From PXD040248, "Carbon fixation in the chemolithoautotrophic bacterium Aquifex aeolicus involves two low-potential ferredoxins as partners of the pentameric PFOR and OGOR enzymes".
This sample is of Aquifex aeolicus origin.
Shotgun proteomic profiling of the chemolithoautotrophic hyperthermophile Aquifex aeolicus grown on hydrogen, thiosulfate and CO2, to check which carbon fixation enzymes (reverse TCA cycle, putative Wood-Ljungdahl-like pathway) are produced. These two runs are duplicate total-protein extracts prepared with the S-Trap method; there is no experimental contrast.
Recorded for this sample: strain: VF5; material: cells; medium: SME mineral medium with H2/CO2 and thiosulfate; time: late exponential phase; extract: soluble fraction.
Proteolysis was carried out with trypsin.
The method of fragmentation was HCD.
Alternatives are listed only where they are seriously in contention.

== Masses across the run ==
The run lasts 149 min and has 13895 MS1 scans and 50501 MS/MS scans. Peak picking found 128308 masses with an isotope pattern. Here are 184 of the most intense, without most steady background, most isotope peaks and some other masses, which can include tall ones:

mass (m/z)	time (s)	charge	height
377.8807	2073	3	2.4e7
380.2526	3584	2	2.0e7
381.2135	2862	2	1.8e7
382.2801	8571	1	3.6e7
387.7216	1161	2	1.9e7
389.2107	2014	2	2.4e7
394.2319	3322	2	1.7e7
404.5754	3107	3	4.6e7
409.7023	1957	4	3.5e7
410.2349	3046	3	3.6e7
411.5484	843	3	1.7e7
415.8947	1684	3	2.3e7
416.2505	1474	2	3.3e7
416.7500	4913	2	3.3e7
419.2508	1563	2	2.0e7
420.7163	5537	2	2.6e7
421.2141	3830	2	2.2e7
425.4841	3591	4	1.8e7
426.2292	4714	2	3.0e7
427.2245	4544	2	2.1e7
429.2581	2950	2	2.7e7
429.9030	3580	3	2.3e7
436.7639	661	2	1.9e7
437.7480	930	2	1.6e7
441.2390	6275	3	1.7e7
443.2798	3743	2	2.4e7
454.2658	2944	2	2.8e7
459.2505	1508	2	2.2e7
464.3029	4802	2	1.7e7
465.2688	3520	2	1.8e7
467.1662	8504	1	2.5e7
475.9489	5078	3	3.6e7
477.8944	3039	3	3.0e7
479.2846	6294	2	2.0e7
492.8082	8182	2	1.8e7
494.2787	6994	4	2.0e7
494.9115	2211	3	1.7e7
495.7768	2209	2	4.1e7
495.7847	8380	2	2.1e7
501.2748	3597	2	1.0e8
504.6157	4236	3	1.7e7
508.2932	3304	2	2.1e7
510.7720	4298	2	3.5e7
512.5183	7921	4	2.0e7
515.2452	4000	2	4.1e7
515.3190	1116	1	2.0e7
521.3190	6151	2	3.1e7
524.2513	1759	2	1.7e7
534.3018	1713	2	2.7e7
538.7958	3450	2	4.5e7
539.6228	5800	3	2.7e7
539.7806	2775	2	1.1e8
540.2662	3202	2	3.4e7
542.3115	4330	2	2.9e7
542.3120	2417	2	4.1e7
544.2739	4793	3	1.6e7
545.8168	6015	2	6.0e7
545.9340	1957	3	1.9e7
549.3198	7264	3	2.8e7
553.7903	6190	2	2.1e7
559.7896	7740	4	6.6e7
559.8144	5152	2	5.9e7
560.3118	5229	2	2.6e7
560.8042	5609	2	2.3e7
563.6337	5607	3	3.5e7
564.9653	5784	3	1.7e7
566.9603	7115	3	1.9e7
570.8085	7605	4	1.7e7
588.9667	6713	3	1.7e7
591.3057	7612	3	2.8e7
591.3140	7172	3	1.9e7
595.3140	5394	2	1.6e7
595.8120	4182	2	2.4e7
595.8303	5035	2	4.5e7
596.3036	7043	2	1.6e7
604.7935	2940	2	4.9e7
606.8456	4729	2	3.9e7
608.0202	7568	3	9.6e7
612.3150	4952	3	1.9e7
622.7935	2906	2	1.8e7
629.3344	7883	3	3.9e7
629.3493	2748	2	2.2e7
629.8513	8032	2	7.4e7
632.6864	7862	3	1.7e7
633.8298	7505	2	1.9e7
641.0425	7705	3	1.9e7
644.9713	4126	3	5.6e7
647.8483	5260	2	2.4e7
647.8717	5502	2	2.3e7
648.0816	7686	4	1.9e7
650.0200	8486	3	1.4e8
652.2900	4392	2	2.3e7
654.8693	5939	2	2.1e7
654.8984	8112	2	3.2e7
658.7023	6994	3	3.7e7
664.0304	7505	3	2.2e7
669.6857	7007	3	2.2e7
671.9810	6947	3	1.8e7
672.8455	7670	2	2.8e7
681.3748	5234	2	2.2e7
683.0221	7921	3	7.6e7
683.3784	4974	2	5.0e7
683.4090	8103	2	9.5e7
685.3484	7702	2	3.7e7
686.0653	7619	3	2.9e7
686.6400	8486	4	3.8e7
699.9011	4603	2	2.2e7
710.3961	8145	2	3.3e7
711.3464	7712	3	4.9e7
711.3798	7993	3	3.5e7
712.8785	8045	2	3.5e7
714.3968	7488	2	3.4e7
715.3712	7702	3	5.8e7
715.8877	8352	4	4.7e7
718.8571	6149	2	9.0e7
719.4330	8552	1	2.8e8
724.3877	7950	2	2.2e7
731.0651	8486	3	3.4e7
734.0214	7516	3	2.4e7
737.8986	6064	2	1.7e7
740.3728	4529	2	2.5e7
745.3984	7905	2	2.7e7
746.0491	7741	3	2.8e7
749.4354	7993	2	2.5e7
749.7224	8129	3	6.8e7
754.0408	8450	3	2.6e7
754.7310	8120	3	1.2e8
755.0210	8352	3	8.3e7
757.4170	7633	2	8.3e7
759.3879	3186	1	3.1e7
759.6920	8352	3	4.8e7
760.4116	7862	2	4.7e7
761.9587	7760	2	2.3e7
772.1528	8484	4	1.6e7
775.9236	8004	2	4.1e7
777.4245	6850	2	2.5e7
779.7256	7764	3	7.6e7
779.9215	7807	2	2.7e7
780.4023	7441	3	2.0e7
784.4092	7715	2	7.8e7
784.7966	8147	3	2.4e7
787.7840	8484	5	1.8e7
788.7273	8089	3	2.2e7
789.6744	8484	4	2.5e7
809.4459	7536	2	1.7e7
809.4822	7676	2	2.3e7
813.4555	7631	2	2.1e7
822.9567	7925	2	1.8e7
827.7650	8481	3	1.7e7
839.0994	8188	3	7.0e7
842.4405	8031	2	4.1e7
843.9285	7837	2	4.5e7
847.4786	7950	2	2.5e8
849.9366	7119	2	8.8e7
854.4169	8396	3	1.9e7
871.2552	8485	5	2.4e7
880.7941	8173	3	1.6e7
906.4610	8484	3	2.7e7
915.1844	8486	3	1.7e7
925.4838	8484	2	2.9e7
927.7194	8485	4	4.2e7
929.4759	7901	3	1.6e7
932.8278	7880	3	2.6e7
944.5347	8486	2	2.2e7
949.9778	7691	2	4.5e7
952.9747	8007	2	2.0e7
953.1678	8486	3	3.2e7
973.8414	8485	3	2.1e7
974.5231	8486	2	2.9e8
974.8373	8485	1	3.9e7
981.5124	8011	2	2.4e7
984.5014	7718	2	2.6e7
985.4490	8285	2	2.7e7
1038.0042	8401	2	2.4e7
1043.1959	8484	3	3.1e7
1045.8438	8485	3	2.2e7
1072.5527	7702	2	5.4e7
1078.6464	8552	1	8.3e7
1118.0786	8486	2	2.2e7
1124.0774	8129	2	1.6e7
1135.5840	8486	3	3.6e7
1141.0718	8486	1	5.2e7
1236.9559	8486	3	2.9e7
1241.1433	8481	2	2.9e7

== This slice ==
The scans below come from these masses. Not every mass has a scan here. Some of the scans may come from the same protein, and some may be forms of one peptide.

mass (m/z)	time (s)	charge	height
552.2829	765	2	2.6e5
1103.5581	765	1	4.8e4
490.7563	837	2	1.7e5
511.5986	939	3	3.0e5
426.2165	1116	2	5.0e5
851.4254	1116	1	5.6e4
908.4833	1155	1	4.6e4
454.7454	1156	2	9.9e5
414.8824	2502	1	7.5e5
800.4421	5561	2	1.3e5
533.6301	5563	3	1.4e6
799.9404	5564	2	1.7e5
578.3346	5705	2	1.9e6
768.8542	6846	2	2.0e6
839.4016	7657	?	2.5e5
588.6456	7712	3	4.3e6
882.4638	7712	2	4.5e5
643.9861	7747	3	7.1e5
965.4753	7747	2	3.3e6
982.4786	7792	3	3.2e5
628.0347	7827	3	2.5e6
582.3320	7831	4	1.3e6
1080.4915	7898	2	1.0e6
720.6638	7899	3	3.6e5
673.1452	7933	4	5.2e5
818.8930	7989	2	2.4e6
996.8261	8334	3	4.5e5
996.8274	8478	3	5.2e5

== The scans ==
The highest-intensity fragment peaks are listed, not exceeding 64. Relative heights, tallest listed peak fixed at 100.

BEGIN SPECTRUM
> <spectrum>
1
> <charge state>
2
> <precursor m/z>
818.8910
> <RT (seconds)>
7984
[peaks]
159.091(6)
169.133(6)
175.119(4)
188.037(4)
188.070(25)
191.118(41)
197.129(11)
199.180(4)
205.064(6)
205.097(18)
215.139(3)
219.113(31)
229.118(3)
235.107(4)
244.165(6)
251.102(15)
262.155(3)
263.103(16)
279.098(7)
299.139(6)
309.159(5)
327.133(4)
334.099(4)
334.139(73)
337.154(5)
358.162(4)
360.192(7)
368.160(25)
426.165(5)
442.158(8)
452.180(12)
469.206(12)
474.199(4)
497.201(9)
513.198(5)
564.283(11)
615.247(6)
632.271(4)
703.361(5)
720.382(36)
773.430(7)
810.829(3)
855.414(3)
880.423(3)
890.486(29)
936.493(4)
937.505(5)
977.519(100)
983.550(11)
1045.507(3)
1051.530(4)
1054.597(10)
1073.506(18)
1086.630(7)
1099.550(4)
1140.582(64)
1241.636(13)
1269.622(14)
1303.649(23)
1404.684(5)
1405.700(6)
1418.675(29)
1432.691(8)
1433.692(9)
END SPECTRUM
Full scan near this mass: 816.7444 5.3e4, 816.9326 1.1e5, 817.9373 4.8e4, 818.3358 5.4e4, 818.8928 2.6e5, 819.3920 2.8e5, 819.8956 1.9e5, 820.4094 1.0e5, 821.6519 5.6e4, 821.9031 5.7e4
Fragment assignments:
y1 +W	205.097
y2 +Y	368.160
y4 +PV	564.283
y5 +R	720.382
y7 +AV	890.486
y8 +S	977.519
y9 +Y	1140.582
y10 +Y	1303.649
y11 +D	1418.675
b2 +AF	219.113
b3 +D	334.139
b4 +Y	497.201
b9	1073.506
b11 +PV	1269.622
b12 +Y	1432.691
y5-NH3	703.361
a2	191.118
a4	469.206
a9	1045.507
a11	1241.636
a12	1404.684
internal PV-CO	169.133
internal PV	197.129
internal FD-CO	235.107
internal YS	251.102
internal FD	263.103
internal DY	279.098
internal YY-CO	299.139
internal YY	327.133
internal PVY	360.192
internal FDY	426.165
internal DYY	442.158
imm W	159.091
b12 iso1	1433.692
Assignment: AFDYYSAVRPVYW
Probability correct: 99%

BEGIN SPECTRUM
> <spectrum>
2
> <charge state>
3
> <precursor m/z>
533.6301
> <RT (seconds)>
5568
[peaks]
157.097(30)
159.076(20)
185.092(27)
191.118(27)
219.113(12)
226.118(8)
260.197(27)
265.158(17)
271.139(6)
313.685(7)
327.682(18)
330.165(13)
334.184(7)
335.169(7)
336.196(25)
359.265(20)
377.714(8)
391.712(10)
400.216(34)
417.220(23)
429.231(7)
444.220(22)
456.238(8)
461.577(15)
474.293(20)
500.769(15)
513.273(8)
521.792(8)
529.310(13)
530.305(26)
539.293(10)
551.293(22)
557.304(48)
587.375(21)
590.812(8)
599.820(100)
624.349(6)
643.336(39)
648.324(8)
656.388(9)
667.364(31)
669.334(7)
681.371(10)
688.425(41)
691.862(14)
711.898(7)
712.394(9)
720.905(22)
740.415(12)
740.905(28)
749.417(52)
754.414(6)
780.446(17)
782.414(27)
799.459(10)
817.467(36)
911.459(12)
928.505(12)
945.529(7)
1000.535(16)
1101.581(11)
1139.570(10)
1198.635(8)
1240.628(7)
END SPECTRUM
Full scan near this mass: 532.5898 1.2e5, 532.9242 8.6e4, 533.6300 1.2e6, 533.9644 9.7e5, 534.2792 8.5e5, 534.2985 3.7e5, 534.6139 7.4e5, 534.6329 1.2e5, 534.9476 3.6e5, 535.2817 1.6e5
Fragment assignments:
y2 +LK	260.197
y3 +V	359.265
y4 +D	474.293
y5 +L	587.375
y6 +T	688.425
y7 +E	817.467
y8 +Q	945.529
y9++ +P	521.792
y11++ +RL	656.388
y12++ +E	720.905
y13++ +G	749.417
b2 +TG	159.076
b4 +ER	444.220
b5 +L	557.304
b6++ +P	327.682
b7 +Q	782.414
b7++	391.712
b8 +E	911.459
y7-H2O	799.459
y8-NH3	928.505
y12-H2O++	711.898
y12-NH3++	712.394
y13-H2O++	740.415
y13-NH3++	740.905
b5-H2O	539.293
a5	529.310
internal PQ	226.118
internal TLD	330.165
internal TLDV	429.231
Assignment: TGERLPQETLDVLK
Probability correct: 99%

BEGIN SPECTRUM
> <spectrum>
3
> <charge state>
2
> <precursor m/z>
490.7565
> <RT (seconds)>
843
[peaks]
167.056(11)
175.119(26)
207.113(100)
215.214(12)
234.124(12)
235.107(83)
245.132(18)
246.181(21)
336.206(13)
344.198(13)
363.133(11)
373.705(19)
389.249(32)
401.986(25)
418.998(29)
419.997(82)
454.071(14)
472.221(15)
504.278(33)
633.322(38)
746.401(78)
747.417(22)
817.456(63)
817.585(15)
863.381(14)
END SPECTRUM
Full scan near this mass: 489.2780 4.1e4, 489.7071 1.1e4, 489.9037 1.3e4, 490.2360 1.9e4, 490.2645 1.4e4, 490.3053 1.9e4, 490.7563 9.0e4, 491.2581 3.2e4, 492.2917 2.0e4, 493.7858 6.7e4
Fragment assignments:
y3 +NKK	389.249
y4 +N[+0.9840]	504.278
y5 +E	633.322
y6 +L	746.401
y6++	373.705
y7 +A	817.456
b2 +YA	235.107
a2	207.113
Assignment: YALEN[+0.9840]NKK
Probability correct: 95%

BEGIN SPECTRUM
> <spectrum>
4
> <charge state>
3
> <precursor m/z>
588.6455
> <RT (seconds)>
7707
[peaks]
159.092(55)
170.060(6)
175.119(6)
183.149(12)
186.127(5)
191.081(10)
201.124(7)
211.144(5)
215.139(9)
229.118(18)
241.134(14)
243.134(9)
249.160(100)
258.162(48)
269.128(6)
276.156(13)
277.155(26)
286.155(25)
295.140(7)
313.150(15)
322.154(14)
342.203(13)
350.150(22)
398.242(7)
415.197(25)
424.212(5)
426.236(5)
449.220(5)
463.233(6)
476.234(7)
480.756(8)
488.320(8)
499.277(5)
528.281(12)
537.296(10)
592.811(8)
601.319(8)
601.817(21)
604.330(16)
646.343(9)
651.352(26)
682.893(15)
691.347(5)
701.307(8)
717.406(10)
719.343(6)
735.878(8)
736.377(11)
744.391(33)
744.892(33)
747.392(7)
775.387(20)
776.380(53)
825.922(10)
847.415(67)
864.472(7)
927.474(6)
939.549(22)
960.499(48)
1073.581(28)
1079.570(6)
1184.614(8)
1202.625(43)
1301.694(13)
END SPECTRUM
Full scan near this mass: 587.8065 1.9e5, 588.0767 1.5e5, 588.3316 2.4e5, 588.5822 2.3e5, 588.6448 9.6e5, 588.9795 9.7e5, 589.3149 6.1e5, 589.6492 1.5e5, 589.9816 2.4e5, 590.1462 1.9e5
Fragment assignments:
y2 +EK	276.156
y4 +AE	476.234
y5 +K	604.330
y7 +GD	776.380
y8 +A	847.415
y8++	424.212
y9 +L	960.499
y9++	480.756
y10 +L	1073.581
y10++	537.296
y11 +E	1202.625
y11++	601.817
y12 +V	1301.694
y12++	651.352
y13++ +W	744.391
y14++ +Y	825.922
b2 +IY	277.155
b3 +W	463.233
b5 +VE	691.347
b13++	744.892
y11-H2O	1184.614
y11-H2O++	592.811
b13-H2O++	735.878
b13-NH3++	736.377
a2	249.160
internal VE-CO	201.124
internal EL-CO	215.139
internal VE	229.118
internal EL	243.134
internal WV-CO	258.162
internal WV	286.155
internal YW-CO	322.154
internal VEL	342.203
internal YW	350.150
internal WVE	415.197
internal YWV	449.220
internal WVEL	528.281
imm W	159.092
Assignment: IYWVELLAGDKAEEK
Probability correct: 99%

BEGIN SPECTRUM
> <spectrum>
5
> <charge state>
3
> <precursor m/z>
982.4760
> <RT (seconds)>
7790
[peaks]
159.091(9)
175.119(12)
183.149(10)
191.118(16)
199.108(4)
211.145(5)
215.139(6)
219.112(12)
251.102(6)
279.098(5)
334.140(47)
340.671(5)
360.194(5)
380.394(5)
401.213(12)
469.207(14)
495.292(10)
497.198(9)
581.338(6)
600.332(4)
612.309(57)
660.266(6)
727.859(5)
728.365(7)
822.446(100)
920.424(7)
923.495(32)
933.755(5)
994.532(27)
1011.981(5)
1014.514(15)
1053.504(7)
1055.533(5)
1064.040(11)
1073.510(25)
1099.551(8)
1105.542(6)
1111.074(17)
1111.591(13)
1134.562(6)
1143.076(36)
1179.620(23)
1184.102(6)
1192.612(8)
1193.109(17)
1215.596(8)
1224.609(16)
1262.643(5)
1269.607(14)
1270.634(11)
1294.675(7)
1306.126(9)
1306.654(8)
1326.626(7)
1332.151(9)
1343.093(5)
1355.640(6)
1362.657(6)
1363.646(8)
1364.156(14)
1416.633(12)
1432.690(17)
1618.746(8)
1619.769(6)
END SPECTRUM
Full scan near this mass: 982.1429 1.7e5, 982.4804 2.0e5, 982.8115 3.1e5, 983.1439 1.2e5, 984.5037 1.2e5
Fragment assignments:
y1 +R	175.119
y3 +PE	401.213
y5 +PN	612.309
y7 +PI	822.446
y8 +T	923.495
y9 +A	994.532
y11 +GQ	1179.620
y17++	1014.514
y18++ +V	1064.040
y19++ +A	1099.551
y20++ +S	1143.076
y21++ +Y	1224.609
y22++ +Y	1306.126
y23++ +D	1363.646
b2 +AF	219.112
b3 +D	334.140
b4 +Y	497.198
b5 +Y	660.266
b9	1073.510
b11 +PV	1269.607
b12 +Y	1432.690
b13 +W	1618.746
b21++	1215.596
y12-CH4SO	1262.643
y18-NH3++	1055.533
y20-CH4SO++	1111.074
y20-NH3++	1134.562
y21-CH4SO++	1192.612
a2	191.118
a4	469.207
internal PI-CO	183.149
internal TP	199.108
internal PI	211.145
internal YS	251.102
internal DY	279.098
internal PVY	360.194
imm W	159.091
y21-CH4SO++ iso1	1193.109
y23++ iso1	1364.156
Assignment: AFDYYSAVRPVYWM[+15.9949]GQATPIPNPER as its M+1 isotope
Probability correct: 99%

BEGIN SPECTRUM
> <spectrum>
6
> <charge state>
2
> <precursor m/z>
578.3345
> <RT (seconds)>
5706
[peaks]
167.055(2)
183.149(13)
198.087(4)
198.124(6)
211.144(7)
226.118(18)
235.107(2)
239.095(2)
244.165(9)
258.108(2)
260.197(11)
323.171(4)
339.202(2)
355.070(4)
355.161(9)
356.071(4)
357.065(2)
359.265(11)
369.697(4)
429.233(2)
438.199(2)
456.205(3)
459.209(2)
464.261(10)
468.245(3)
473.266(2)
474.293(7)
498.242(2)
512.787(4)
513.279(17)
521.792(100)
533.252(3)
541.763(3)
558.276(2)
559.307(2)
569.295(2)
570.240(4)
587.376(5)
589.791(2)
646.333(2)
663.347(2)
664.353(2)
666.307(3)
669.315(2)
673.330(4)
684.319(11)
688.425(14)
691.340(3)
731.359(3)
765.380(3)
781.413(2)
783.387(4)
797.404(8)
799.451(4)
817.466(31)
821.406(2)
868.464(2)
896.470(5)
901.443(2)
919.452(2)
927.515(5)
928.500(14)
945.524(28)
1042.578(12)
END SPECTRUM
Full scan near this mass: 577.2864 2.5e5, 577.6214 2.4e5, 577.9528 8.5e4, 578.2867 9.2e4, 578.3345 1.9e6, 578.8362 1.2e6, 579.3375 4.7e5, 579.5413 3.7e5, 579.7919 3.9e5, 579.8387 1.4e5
Relative to scan 2, this peptide measures about 443.21 Da lighter. The peaks in common include scan 2's y2, y3, y4, y5, y6, y7, y8 and y9++. Moved by the same mass: scan 2's b7 to 339.202 (b3 here), b8 to 468.245 (b4 here).
Fragment assignments:
y2 +LK	260.197
y3 +V	359.265
y4 +D	474.293
y5 +L	587.376
y6 +T	688.425
y7 +E	817.466
y8 +Q	945.524
y8++	473.266
y9 +P	1042.578
y9++	521.792
b2 +LP	211.144
b3 +Q	339.202
b4 +E	468.245
b5 +T	569.295
b7 +LD	797.404
b8 +V	896.470
y7-H2O	799.451
y8-H2O	927.515
y8-NH3	928.500
y8-H2O++	464.261
y9-H2O++	512.787
y9-NH3++	513.279
a2	183.149
internal PQ-CO	198.124
internal PQ	226.118
internal QE	258.108
internal PQE	355.161
internal TLDV	429.233
internal ETLD	459.209
internal PQETLD	684.319
Assignment: LPQETLDVLK
Probability correct: 99%

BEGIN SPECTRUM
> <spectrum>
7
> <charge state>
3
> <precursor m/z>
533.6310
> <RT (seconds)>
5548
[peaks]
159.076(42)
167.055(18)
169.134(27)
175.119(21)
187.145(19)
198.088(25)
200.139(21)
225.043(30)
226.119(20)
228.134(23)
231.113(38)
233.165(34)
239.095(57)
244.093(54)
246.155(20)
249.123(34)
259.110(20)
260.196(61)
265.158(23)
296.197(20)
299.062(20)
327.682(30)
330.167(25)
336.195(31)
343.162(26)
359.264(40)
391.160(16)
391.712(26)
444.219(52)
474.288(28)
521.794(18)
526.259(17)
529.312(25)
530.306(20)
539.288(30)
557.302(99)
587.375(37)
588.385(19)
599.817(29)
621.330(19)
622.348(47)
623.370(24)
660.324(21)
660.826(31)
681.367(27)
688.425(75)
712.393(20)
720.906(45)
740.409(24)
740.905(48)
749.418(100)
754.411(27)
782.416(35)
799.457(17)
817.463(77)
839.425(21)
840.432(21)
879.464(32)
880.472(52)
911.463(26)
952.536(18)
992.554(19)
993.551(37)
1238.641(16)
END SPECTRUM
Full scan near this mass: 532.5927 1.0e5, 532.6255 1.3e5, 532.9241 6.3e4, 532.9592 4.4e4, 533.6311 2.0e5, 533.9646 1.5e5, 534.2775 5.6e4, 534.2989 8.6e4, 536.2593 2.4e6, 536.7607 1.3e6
The same precursor as scan 2 and at about the same time. The peaks in common include scan 2's y3, y4, y5, y6, y7, y9++, y12++ and y13++.
Fragment assignments:
y2 +LK	260.196
y3 +V	359.264
y4 +D	474.288
y5 +L	587.375
y6 +T	688.425
y7 +E	817.463
y9++ +PQ	521.794
y12++ +ERL	720.906
y13++ +G	749.418
b2 +TG	159.076
b4 +ER	444.219
b5 +L	557.302
b6++ +P	327.682
b7 +Q	782.416
b7++	391.712
b8 +E	911.463
y7-H2O	799.457
y12-NH3++	712.393
y13-H2O++	740.409
y13-NH3++	740.905
b5-H2O	539.288
a5	529.312
internal PQ	226.119
internal TLD	330.167
Assignment: TGERLPQETLDVLK
Probability correct: 99%

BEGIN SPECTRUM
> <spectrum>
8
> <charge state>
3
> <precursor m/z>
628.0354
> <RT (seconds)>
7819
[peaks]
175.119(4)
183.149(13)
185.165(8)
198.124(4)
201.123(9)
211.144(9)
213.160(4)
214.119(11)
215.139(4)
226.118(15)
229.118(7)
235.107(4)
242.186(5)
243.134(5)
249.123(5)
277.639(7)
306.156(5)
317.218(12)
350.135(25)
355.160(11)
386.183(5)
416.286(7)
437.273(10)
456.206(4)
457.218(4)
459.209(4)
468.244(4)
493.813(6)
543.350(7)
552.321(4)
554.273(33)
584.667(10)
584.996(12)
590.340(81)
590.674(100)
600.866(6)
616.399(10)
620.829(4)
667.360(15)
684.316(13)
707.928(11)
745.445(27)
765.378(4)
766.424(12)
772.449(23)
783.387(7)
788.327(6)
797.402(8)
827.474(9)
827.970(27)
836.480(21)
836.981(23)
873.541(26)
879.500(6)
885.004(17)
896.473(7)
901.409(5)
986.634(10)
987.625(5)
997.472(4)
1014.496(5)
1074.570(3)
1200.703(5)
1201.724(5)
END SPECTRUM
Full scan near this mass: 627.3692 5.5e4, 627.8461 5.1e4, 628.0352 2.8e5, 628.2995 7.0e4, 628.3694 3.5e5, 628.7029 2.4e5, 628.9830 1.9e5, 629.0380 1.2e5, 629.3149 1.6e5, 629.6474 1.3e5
Relative to scan 6, this peptide measures about 726.43 Da heavier. The peaks in common include that scan's b2, b4, b7 and b8. Shifted by that mass, divided by the ion's charge: scan 6's y8++ to 836.480 (y15++ here), y9++ to 885.004 (y16++ here).
Fragment assignments:
y3 +GIK	317.218
y4 +V	416.286
y6 +SI	616.399
y7 +E	745.445
y8 +K	873.541
y8++	437.273
y9++ +L	493.813
y10++ +V	543.350
y11++ +D	600.866
y13++ +TL	707.928
y14++ +E	772.449
y15++ +Q	836.480
y16++ +P	885.004
y16+++	590.340
b2 +LP	211.144
b4 +QE	468.244
b7 +TLD	797.402
b8 +V	896.473
y2-H2O	242.186
y15-H2O++	827.474
y15-NH3++	827.970
a2	183.149
internal PQE	355.160
internal PQET	456.206
internal ETLD	459.209
internal PQETLD	684.316
y16+++ iso1	590.674
y15++ iso1	836.981
Assignment: LPQETLDVLKESIVGIK
Probability correct: 99%

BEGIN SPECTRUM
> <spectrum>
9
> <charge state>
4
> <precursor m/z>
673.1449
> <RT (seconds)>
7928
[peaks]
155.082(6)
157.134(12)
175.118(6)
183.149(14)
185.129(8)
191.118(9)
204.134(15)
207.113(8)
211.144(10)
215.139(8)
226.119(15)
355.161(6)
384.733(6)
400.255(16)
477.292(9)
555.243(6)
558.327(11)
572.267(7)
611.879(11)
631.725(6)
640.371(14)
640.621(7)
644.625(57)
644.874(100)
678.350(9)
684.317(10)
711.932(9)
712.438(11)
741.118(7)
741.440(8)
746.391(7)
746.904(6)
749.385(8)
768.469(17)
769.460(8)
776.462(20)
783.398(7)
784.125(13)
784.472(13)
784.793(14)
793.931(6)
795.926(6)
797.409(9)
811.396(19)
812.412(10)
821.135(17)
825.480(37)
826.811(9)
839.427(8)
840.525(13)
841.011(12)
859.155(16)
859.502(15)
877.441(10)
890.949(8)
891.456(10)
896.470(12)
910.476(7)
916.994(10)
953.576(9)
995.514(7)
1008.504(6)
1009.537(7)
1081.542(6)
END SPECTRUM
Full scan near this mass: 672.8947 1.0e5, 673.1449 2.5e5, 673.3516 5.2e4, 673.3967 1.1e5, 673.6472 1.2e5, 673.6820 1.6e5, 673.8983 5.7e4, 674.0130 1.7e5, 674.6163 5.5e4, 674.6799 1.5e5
Fragment assignments:
y2 +GK	204.134
y4 +PV	400.255
y6 +GT	558.327
y8 +PL	768.469
y8++	384.733
y9 +G	825.480
y10 +K	953.576
y10++	477.292
y13++ +VGI	611.879
y15++ +SI	711.932
y16++ +E	776.462
y22+++	741.118
y23+++ +E	784.125
y24+++ +Q	826.811
y25+++ +P	859.155
y25++++	644.625
b2 +LP	211.144
b7	797.409
b8 +V	896.470
b16-H2O++	859.502
a2	183.149
internal PQE	355.161
internal PQETLD	684.317
y25++++ iso1	644.874
y15++ iso1	712.438
Assignment: LPQETLDVLKESIVGIKGPLGTPVGK as its M+1 isotope
Probability correct: 99%

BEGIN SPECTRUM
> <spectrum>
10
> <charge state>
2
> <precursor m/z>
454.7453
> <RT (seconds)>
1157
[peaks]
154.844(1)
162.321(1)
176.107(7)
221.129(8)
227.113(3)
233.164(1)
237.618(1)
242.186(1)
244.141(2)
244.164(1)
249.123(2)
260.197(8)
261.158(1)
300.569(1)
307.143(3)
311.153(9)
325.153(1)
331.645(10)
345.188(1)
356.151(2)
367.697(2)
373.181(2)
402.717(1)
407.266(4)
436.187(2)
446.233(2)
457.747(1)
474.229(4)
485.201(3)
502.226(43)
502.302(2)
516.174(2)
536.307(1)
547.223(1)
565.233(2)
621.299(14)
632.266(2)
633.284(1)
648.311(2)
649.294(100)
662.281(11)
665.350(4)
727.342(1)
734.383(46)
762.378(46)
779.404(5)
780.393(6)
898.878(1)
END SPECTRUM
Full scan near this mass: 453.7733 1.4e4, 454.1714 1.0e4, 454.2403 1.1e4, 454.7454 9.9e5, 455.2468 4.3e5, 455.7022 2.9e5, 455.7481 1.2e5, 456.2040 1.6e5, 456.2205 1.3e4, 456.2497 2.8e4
Fragment assignments:
y2 +IK	260.197
y3 +F	407.266
y4 +E	536.307
y5 +E	665.350
b2 +SR	244.141
b3 +E	373.181
b4 +E	502.226
b5 +F	649.294
b5++	325.153
b6 +I	762.378
y2-H2O	242.186
y6-NH3++	402.717
b2-NH3	227.113
b4-NH3	485.201
b5-NH3	632.266
a3	345.188
a4	474.229
a5	621.299
a6	734.383
prec-NH3++	446.233
internal FI-CO	233.164
internal FI	261.158
Assignment: SREEFIK
Probability correct: 98%

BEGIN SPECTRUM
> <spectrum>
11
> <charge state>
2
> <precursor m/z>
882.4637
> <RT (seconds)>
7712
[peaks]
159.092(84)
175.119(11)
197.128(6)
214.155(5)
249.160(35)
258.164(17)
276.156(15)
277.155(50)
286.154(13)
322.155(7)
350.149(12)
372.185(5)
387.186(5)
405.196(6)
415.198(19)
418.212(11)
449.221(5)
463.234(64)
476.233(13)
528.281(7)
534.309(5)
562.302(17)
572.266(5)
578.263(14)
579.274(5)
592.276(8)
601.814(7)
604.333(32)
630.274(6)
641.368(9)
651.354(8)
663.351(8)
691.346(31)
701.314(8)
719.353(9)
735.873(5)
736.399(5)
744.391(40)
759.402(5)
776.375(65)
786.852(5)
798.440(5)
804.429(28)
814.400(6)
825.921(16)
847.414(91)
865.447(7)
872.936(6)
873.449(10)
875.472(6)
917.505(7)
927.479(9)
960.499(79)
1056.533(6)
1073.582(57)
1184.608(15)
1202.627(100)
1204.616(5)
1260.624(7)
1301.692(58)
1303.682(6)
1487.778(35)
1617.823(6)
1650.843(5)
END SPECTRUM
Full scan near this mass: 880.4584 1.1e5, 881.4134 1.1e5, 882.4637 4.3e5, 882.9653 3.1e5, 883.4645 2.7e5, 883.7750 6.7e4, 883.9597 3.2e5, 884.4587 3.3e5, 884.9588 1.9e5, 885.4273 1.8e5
The same neutral mass as scan 4, at another charge and at about the same time. Shared peaks include that scan's y9, y10, y11, y11++, y12, y12++, y13++ and y14++.
Fragment assignments:
y2 +EK	276.156
y3 +E	405.196
y4 +A	476.233
y5 +K	604.333
y6 +D	719.353
y7 +G	776.375
y8 +A	847.414
y9 +L	960.499
y10 +L	1073.582
y11 +E	1202.627
y11++	601.814
y12 +V	1301.692
y12++	651.354
y13 +W	1487.778
y13++	744.391
y14 +Y	1650.843
y14++	825.921
b2 +IY	277.155
b3 +W	463.234
b4 +V	562.302
b5 +E	691.346
b6 +L	804.429
b7 +L	917.505
b14	1617.823
y3-H2O	387.186
y11-H2O	1184.608
a2	249.160
a4	534.309
a5	663.351
prec-H2O++	873.449
internal WV	286.154
internal YW-CO	322.155
internal YW	350.149
internal AGDK	372.185
internal WVE	415.198
internal YWV	449.221
internal WVEL	528.281
internal YWVE	578.263
imm W	159.092
Assignment: IYWVELLAGDKAEEK
Probability correct: 99%

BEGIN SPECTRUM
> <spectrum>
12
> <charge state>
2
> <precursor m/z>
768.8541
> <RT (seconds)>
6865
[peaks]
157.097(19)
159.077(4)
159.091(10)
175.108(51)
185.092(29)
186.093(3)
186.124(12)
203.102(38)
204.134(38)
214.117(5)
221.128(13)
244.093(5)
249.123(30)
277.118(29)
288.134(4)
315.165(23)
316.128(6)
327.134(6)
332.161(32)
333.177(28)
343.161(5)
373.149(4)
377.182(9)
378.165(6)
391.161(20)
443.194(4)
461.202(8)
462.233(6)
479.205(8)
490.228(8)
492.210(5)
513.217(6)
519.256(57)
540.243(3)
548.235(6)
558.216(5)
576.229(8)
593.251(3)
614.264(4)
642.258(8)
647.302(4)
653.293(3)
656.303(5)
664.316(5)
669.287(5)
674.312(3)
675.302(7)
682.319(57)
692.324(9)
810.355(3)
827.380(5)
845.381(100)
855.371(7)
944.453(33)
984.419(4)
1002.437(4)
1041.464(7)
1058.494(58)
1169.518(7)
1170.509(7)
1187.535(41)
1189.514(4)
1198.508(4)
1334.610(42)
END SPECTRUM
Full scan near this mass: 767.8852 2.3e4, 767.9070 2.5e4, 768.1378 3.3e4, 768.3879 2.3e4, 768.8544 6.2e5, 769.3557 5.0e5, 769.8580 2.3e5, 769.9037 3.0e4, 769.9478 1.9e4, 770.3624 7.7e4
Fragment assignments:
y2 +GK	204.134
y3 +E	333.177
y4 +W	519.256
y5 +Y	682.319
y6 +Y	845.381
y7 +V	944.453
y8 +N	1058.494
y9 +E	1187.535
y10 +F	1334.610
b2 +TT	203.102
b5 +FEN	593.251
b6 +V	692.324
y2-H2O	186.124
y3-H2O	315.165
y8-NH3	1041.464
y9-H2O	1169.518
y9-NH3	1170.509
b2-H2O	185.092
b3-H2O	332.161
b4-H2O	461.202
b5-NH3	576.229
b6-H2O	674.312
b6-NH3	675.302
a2	175.108
internal NV	214.117
internal TF-CO	221.128
internal EN	244.093
internal TF	249.123
internal FE	277.118
internal WE-CO	288.134
internal WE	316.128
internal YY	327.134
internal ENV	343.161
internal WEG	373.149
internal NVY	377.182
internal TFE	378.165
internal FEN	391.161
internal FENV	490.228
internal TFEN	492.210
internal YYW	513.217
internal NVYY	540.243
internal YYWE	642.258
imm W	159.091
Assignment: TTFENVYYWEGK
Probability correct: 99%

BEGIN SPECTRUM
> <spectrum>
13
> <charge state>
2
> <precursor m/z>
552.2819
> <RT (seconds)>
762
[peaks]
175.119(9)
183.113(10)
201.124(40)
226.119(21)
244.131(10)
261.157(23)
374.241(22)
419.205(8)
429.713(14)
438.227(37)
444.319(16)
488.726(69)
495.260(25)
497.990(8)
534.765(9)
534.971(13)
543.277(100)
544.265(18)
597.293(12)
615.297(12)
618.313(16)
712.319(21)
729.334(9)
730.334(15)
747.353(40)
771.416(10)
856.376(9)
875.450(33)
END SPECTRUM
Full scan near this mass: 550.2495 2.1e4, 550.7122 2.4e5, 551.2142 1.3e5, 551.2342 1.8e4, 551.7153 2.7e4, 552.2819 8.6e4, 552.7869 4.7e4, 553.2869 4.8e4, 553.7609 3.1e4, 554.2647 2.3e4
Fragment assignments:
y2 +NK	261.157
y3 +I	374.241
y5 +ED	618.313
y6 +E	747.353
y7 +K	875.450
y7++	438.227
b5	615.297
b6 +D	730.334
y2-NH3	244.131
y6-H2O	729.334
y7-NH3++	429.713
b5-H2O	597.293
b6-H2O	712.319
a2	201.124
prec-H2O++	543.277
Assignment: EVKEEDINK
Probability correct: 99%

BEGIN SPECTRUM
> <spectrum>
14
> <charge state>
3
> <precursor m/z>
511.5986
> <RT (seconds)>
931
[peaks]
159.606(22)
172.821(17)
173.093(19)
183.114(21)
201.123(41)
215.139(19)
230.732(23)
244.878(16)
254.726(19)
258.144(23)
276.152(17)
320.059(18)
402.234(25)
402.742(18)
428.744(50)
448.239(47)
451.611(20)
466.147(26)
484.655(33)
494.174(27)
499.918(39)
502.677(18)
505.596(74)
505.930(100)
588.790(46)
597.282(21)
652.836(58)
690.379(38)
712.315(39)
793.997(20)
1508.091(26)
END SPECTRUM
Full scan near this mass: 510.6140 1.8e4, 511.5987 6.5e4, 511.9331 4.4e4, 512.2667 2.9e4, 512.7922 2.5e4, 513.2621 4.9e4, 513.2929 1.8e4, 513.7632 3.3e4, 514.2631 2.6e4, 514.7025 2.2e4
Fragment assignments:
y2 +EK	276.152
y4 +TA	448.239
y6 +NK	690.379
y7++ +I	402.234
y10++ +EED	588.790
y11++ +K	652.836
y2-H2O	258.144
b5-H2O	597.282
b6-H2O	712.315
a2	201.123
prec-H2O+++	505.596
internal TA	173.093
prec-H2O+++ iso1	505.930
Assignment: EVKEEDINKTAEK
Probability correct: 99%

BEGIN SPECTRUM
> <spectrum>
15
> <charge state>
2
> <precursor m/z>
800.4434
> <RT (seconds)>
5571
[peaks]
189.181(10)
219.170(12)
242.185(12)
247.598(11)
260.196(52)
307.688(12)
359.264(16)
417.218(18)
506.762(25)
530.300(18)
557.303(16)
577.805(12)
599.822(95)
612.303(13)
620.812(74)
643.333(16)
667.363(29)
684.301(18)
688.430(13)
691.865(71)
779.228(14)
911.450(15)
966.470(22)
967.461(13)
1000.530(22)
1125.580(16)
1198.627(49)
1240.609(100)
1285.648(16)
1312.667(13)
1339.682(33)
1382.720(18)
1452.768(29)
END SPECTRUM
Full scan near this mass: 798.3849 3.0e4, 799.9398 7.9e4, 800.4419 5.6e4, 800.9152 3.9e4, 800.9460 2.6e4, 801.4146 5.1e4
Fragment assignments:
y2 +LK	260.196
y3 +V	359.264
y6 +TLD	688.430
b5	557.303
b8 +PQE	911.450
b9++ +T	506.762
b10 +L	1125.580
b11 +D	1240.609
b11++	620.812
b12 +V	1339.682
b13 +L	1452.768
y2-H2O	242.185
b11-NH3++	612.303
Assignment: TGERLPQETLDVLK as its M+1 isotope
Probability correct: 99%

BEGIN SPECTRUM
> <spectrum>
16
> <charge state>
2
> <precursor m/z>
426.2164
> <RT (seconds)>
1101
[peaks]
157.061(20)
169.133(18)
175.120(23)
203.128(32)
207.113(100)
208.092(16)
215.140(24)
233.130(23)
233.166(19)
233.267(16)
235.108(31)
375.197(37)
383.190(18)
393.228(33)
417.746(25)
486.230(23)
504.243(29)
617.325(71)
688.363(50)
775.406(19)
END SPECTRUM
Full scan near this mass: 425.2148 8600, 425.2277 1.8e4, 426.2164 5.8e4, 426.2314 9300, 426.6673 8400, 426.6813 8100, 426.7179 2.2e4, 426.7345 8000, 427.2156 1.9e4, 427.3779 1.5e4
Compared with scan 3, the neutral mass is about 129.08 Da lighter. Recurring here: scan 3's b2. Shifted by that mass: scan 3's y4 to 375.197 (y3 here), y5 to 504.243 (y4 here), y6 to 617.325 (y5 here), y7 to 688.363 (y6 here).
Fragment assignments:
y3 +NNK	375.197
y4 +E	504.243
y5 +L	617.325
y6 +A	688.363
b2 +YA	235.108
y4-H2O	486.230
a2	207.113
Assignment: YALENNK
Probability correct: 99%

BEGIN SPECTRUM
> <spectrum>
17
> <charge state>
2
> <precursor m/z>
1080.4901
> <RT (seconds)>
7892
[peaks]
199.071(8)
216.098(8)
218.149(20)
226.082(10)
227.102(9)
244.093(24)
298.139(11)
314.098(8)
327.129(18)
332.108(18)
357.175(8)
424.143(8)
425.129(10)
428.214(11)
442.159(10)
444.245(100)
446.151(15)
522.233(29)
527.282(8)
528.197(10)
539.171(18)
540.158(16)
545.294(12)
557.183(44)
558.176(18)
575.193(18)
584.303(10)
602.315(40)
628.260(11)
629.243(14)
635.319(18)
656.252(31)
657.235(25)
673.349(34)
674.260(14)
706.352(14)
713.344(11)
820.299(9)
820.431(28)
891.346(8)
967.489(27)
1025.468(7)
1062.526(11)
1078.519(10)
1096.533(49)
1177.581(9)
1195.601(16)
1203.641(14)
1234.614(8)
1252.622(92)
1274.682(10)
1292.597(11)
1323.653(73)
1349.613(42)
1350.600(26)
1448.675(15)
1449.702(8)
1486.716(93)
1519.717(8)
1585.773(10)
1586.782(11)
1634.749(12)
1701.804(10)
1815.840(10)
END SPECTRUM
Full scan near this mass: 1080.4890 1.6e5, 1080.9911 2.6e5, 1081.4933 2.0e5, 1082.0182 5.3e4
Fragment assignments:
y2 +AK	218.149
y4 +PE	444.245
y5 +T	545.294
y6 +G	602.315
y7 +A	673.349
y8 +F	820.431
y9 +F	967.489
y10 +E	1096.533
y11 +V	1195.601
y12 +G	1252.622
y13 +A	1323.653
y14 +Y	1486.716
y15 +V	1585.773
y17 +DD	1815.840
b2 +EN	244.093
b5 +TDD	575.193
b6 +V	674.260
y5-H2O	527.282
y6-H2O	584.303
y10-H2O	1078.519
y11-H2O	1177.581
y12-H2O	1234.614
b2-H2O	226.082
b3-H2O	327.129
b4-H2O	442.159
b5-H2O	557.183
b5-NH3	558.176
b6-H2O	656.252
b6-NH3	657.235
b7-NH3	820.299
b8-NH3	891.346
a2	216.098
internal PE	227.102
internal PEA	298.139
internal TDD-H2O	314.098
internal TDD	332.108
internal AGVE	357.175
internal NTDD	446.151
y15 iso1	1586.782
Assignment: ENTDDVYAGVEFFAGTPEAK
Probability correct: 99%

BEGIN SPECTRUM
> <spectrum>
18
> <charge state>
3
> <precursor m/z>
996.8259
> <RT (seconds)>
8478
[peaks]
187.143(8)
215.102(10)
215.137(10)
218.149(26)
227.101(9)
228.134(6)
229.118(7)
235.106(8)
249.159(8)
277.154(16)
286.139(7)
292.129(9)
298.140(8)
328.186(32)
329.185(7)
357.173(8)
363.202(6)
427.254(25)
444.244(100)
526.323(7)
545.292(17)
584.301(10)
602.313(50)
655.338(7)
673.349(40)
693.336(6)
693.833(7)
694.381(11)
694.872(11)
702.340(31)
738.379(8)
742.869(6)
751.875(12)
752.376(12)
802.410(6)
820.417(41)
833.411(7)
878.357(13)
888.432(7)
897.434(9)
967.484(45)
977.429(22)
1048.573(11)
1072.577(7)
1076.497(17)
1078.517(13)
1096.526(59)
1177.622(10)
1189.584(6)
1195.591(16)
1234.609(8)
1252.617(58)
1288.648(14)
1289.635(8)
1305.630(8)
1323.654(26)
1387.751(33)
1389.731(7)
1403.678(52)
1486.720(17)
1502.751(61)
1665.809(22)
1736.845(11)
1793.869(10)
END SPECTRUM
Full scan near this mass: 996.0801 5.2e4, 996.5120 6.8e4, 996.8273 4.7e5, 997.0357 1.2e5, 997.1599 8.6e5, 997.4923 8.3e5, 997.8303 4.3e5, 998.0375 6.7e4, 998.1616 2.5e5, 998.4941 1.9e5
Against scan 17, the neutral mass is about 828.49 Da heavier. The peaks in common include scan 17's y7, y8, y9, y10, y11, y12, y13 and y14. Moved by the same mass: that scan's b2 to 1072.577 (b9 here), b5 to 1403.678 (b12 here), b6 to 1502.751 (b13 here).
Fragment assignments:
y2 +AK	218.149
y4 +PE	444.244
y5 +T	545.292
y6 +G	602.313
y7 +A	673.349
y8 +F	820.417
y9 +F	967.484
y10 +E	1096.526
y11 +V	1195.591
y12 +G	1252.617
y13 +A	1323.654
y14 +Y	1486.720
b2 +VD	215.102
b3 +L	328.186
b4 +V	427.254
b5 +V	526.323
b9	1072.577
b11 +TD	1288.648
b12 +D	1403.678
b12++	702.340
b13 +V	1502.751
b13++	751.875
b14 +Y	1665.809
b14++	833.411
b15 +A	1736.845
b16 +G	1793.869
b16++	897.434
y3-H2O	329.185
y6-H2O	584.301
y7-H2O	655.338
y8-H2O	802.410
y10-H2O	1078.517
y12-H2O	1234.609
b12-H2O++	693.336
b12-NH3++	693.833
b13-H2O++	742.869
b16-H2O++	888.432
internal PE	227.101
internal AGV	228.134
internal DL	229.118
internal YA	235.106
internal GVE	286.139
internal YAG	292.129
internal PEA	298.140
internal AGVE	357.173
b13++ iso1	752.376
Assignment: VDLVVFRENTDDVYAGVEFFAGTPEAK
Probability correct: 99%

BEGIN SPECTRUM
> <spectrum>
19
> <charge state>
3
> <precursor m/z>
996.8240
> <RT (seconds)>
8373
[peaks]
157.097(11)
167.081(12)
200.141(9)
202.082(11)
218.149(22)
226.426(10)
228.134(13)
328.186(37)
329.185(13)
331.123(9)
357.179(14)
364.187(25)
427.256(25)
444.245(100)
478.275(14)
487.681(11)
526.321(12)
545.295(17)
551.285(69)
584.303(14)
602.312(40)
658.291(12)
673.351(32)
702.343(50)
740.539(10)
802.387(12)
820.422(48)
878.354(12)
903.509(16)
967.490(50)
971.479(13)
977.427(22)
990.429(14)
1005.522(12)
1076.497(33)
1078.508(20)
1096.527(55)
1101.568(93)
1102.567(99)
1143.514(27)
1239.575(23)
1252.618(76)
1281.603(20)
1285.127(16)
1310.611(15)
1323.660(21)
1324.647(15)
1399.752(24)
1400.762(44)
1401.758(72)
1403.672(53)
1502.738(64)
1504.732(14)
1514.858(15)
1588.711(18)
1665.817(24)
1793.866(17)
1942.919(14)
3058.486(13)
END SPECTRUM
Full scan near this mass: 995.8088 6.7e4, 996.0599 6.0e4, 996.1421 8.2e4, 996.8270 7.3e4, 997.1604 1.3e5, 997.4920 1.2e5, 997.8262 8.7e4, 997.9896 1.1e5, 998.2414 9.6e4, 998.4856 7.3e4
The same precursor as scan 18, but 2 min earlier. Shared peaks include that scan's y5, y6, y7, y8, y9, y10, y12 and y13.
Fragment assignments:
y2 +AK	218.149
y4 +PE	444.245
y5 +T	545.295
y6 +G	602.312
y7 +A	673.351
y8 +F	820.422
y9 +F	967.490
y10 +E	1096.527
y12 +GV	1252.618
y13 +A	1323.660
y23++	1281.603
b3 +VDL	328.186
b4 +V	427.256
b5 +V	526.321
b12	1403.672
b12++	702.343
b13 +V	1502.738
b14 +Y	1665.817
b16 +AG	1793.866
y2-H2O	200.141
y3-H2O	329.185
y6-H2O	584.303
y10-H2O	1078.508
b19-NH3++	1076.497
internal GV	157.097
internal AGV	228.134
internal NTD	331.123
internal AGVE	357.179
Assignment: VDLVVFRENTDDVYAGVEFFAGTPEAK
Probability correct: 99%

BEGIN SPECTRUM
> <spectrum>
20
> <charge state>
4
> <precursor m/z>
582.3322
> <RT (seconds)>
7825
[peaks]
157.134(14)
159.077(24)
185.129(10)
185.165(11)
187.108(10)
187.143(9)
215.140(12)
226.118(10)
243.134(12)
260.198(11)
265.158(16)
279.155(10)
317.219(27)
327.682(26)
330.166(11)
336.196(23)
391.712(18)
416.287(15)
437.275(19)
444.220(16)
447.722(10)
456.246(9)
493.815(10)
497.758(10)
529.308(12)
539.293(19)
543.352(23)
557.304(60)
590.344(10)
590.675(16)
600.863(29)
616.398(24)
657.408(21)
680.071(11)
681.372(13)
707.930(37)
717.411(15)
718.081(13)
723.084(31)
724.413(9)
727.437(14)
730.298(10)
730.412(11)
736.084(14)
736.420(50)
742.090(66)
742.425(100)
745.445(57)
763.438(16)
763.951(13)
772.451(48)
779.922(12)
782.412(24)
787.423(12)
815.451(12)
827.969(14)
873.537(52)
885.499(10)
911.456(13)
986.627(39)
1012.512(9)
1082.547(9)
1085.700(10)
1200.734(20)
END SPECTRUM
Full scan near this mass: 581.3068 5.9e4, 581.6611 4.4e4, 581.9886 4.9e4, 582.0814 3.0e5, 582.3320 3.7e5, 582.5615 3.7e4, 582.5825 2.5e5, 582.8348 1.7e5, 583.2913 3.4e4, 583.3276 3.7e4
Fragment assignments:
y2 +IK	260.198
y3 +G	317.219
y4 +V	416.287
y6 +SI	616.398
y7 +E	745.445
y8 +K	873.537
y8++	437.275
y9 +L	986.627
y9++	493.815
y10 +V	1085.700
y10++	543.352
y11 +D	1200.734
y11++	600.863
y12++ +L	657.408
y13++ +T	707.930
y14++ +E	772.451
y16+++ +PQ	590.344
y18+++ +RL	680.071
y19+++ +E	723.084
y20+++ +G	742.090
b2 +TG	159.077
b4 +ER	444.220
b5 +L	557.304
b5++	279.155
b6++ +P	327.682
b7 +Q	782.412
b7++	391.712
b8 +E	911.456
b9 +T	1012.512
y7-H2O	727.437
y14-H2O++	763.438
y15-NH3++	827.969
b5-H2O	539.293
b8-NH3++	447.722
b9-H2O++	497.758
a5	529.308
internal TL-CO	187.143
internal TL	215.140
internal PQ	226.118
internal TLD	330.166
y16+++ iso1	590.675
y20+++ iso1	742.425
Assignment: TGERLPQETLDVLKESIVGIK as its M+1 isotope
Probability correct: 99%

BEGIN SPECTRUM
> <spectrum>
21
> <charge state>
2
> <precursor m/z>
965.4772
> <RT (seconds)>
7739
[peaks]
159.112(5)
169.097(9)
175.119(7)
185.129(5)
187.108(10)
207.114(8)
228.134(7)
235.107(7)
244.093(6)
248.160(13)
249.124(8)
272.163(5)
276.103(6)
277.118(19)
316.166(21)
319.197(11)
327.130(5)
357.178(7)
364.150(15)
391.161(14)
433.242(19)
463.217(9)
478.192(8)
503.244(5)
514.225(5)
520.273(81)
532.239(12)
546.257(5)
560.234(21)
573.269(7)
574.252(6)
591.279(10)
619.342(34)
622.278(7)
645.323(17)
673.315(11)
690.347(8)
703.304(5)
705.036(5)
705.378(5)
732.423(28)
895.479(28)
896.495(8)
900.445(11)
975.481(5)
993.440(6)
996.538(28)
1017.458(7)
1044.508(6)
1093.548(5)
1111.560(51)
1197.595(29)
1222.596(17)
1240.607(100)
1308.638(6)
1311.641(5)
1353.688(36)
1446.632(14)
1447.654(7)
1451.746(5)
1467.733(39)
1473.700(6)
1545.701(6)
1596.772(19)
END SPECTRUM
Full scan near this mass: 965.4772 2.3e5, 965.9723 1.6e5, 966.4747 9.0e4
Fragment assignments:
y2 +TK	248.160
y3 +A	319.197
y4 +N	433.242
y5 +S	520.273
y6 +V	619.342
y7 +L	732.423
y8 +Y	895.479
y9 +T	996.538
y10 +D	1111.560
y11 +E	1240.607
y12 +L	1353.688
y13 +N	1467.733
y14 +E	1596.772
b2 +VS	187.108
b4 +FE	463.217
b6 +NL	690.347
y5-NH3	503.244
y10-H2O	1093.548
y11-H2O	1222.596
b2-H2O	169.097
b3-H2O	316.166
b5-NH3	560.234
b6-NH3	673.315
b9-H2O	1017.458
a2	159.112
internal SF-CO	207.114
internal NL	228.134
internal SF	235.107
internal EN	244.093
internal FE-CO	249.124
internal FE	277.118
internal ENL	357.178
internal SFE	364.150
internal FEN	391.161
internal SFEN	478.192
Assignment: VSFENLEDTYLVSNATK
Probability correct: 99%

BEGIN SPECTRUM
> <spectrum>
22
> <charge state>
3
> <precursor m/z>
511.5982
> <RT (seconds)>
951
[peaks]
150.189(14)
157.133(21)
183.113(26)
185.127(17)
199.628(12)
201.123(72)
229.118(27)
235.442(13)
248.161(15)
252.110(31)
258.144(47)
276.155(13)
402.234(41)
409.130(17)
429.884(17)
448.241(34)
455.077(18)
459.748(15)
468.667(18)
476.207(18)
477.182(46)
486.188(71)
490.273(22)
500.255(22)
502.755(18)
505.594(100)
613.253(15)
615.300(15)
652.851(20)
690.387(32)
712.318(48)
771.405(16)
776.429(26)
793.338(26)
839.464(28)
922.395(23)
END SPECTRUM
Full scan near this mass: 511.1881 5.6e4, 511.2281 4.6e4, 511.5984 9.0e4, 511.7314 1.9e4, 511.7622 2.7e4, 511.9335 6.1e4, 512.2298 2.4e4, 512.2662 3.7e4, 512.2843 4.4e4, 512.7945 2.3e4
Same precursor as scan 14 and at about the same time. Recurring here: scan 14's y2, y4, y6 and y7++.
Fragment assignments:
y2 +EK	276.155
y4 +TA	448.241
y6 +NK	690.387
y7++ +I	402.234
y8++ +D	459.748
b2 +EV	229.118
b5 +KEE	615.300
y2-H2O	258.144
b6-H2O	712.318
a2	201.123
prec-H2O+++	505.594
Assignment: EVKEEDINKTAEK
Probability correct: 99%

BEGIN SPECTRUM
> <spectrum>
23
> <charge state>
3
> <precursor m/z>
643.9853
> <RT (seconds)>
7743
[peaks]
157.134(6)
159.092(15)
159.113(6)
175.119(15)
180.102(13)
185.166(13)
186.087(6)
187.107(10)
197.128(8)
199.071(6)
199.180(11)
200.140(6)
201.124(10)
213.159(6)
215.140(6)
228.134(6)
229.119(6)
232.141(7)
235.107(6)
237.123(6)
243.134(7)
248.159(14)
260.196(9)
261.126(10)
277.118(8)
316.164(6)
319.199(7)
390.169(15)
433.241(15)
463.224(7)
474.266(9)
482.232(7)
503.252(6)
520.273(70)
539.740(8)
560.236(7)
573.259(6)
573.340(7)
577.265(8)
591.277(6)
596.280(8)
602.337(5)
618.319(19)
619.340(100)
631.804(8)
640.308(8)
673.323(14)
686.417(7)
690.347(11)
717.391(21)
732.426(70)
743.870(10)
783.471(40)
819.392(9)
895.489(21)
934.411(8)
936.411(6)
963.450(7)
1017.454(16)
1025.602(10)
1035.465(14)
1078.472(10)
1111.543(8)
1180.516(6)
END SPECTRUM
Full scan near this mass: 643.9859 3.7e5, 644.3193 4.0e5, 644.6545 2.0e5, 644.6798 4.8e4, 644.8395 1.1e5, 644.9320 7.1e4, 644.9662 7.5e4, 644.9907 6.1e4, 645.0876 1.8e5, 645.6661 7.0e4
Same neutral mass as scan 21, in a different charge state and at about the same time. The peaks in common include scan 21's b6, y2, y3, y4, y5, y6, y7 and y8.
Fragment assignments:
y2 +TK	248.159
y3 +A	319.199
y4 +N	433.241
y5 +S	520.273
y6 +V	619.340
y7 +L	732.426
y8 +Y	895.489
b2 +VS	187.107
b4 +FE	463.224
b5 +N	577.265
b6 +L	690.347
b7 +E	819.392
b8 +D	934.411
b9 +T	1035.465
y5-NH3	503.252
b3-H2O	316.164
b5-NH3	560.236
b6-NH3	673.323
b9-H2O	1017.454
b10-H2O	1180.516
a2	159.113
internal LV-CO	185.166
internal NA	186.087
internal NL-CO	200.140
internal LV	213.159
internal LE-CO	215.140
internal NL	228.134
internal SF	235.107
internal LE	243.134
internal FE	277.118
Assignment: VSFENLEDTYLVSNATK
Probability correct: 99%

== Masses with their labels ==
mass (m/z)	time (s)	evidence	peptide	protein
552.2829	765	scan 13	EVKEEDINK	Methyltransferase regulatory domain-containing protein (O67177)
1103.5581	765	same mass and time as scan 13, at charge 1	EVKEEDINK	Methyltransferase regulatory domain-containing protein (O67177)
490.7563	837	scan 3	YALEN[+0.9840]NKK	icd
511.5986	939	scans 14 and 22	EVKEEDINKTAEK	Methyltransferase regulatory domain-containing protein (O67177)
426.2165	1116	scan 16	YALENNK	icd
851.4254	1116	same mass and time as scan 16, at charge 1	YALENNK	icd
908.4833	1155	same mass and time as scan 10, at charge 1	SREEFIK	Methyltransferase regulatory domain-containing protein (O67177)
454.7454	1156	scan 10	SREEFIK	Methyltransferase regulatory domain-containing protein (O67177)
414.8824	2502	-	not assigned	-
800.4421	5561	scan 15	TGERLPQETLDVLK as its M+1 isotope	icd
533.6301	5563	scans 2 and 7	TGERLPQETLDVLK	icd
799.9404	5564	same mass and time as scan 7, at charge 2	TGERLPQETLDVLK	icd
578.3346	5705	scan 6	LPQETLDVLK	icd
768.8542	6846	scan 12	TTFENVYYWEGK	icd
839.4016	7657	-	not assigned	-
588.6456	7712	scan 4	IYWVELLAGDKAEEK	icd
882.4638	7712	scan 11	IYWVELLAGDKAEEK	icd
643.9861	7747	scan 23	VSFENLEDTYLVSNATK	Methyltransferase regulatory domain-containing protein (O67177)
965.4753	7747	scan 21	VSFENLEDTYLVSNATK	Methyltransferase regulatory domain-containing protein (O67177)
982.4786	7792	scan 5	AFDYYSAVRPVYWM[+15.9949]GQATPIPNPER as its M+1 isotope	icd
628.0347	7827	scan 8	LPQETLDVLKESIVGIK	icd
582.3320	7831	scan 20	TGERLPQETLDVLKESIVGIK as its M+1 isotope	icd
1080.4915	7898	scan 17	ENTDDVYAGVEFFAGTPEAK	icd
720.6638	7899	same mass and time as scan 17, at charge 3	ENTDDVYAGVEFFAGTPEAK	icd
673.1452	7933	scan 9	LPQETLDVLKESIVGIKGPLGTPVGK as its M+1 isotope	icd
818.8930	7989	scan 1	AFDYYSAVRPVYW	icd
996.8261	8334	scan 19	VDLVVFRENTDDVYAGVEFFAGTPEAK	icd
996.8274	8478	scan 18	VDLVVFRENTDDVYAGVEFFAGTPEAK	icd

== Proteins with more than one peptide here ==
- Scans 1, 2, 3, 4, 5, 6, 7, 8, 9, 11, 12, 15, 16, 17, 18, 19 and 20: 13 peptides of Isocitrate dehydrogenase [NADP] (icd, O67480). These scans cover residues 4-15, 75-119, 131-182 and 225-232 of its 426 residues.
- Scans 10, 13, 14, 21, 22 and 23: 4 peptides of Methyltransferase regulatory domain-containing protein (aq_1085, O67177). These scans cover residues 371-387, 422-428 and 438-450 of its 469 residues.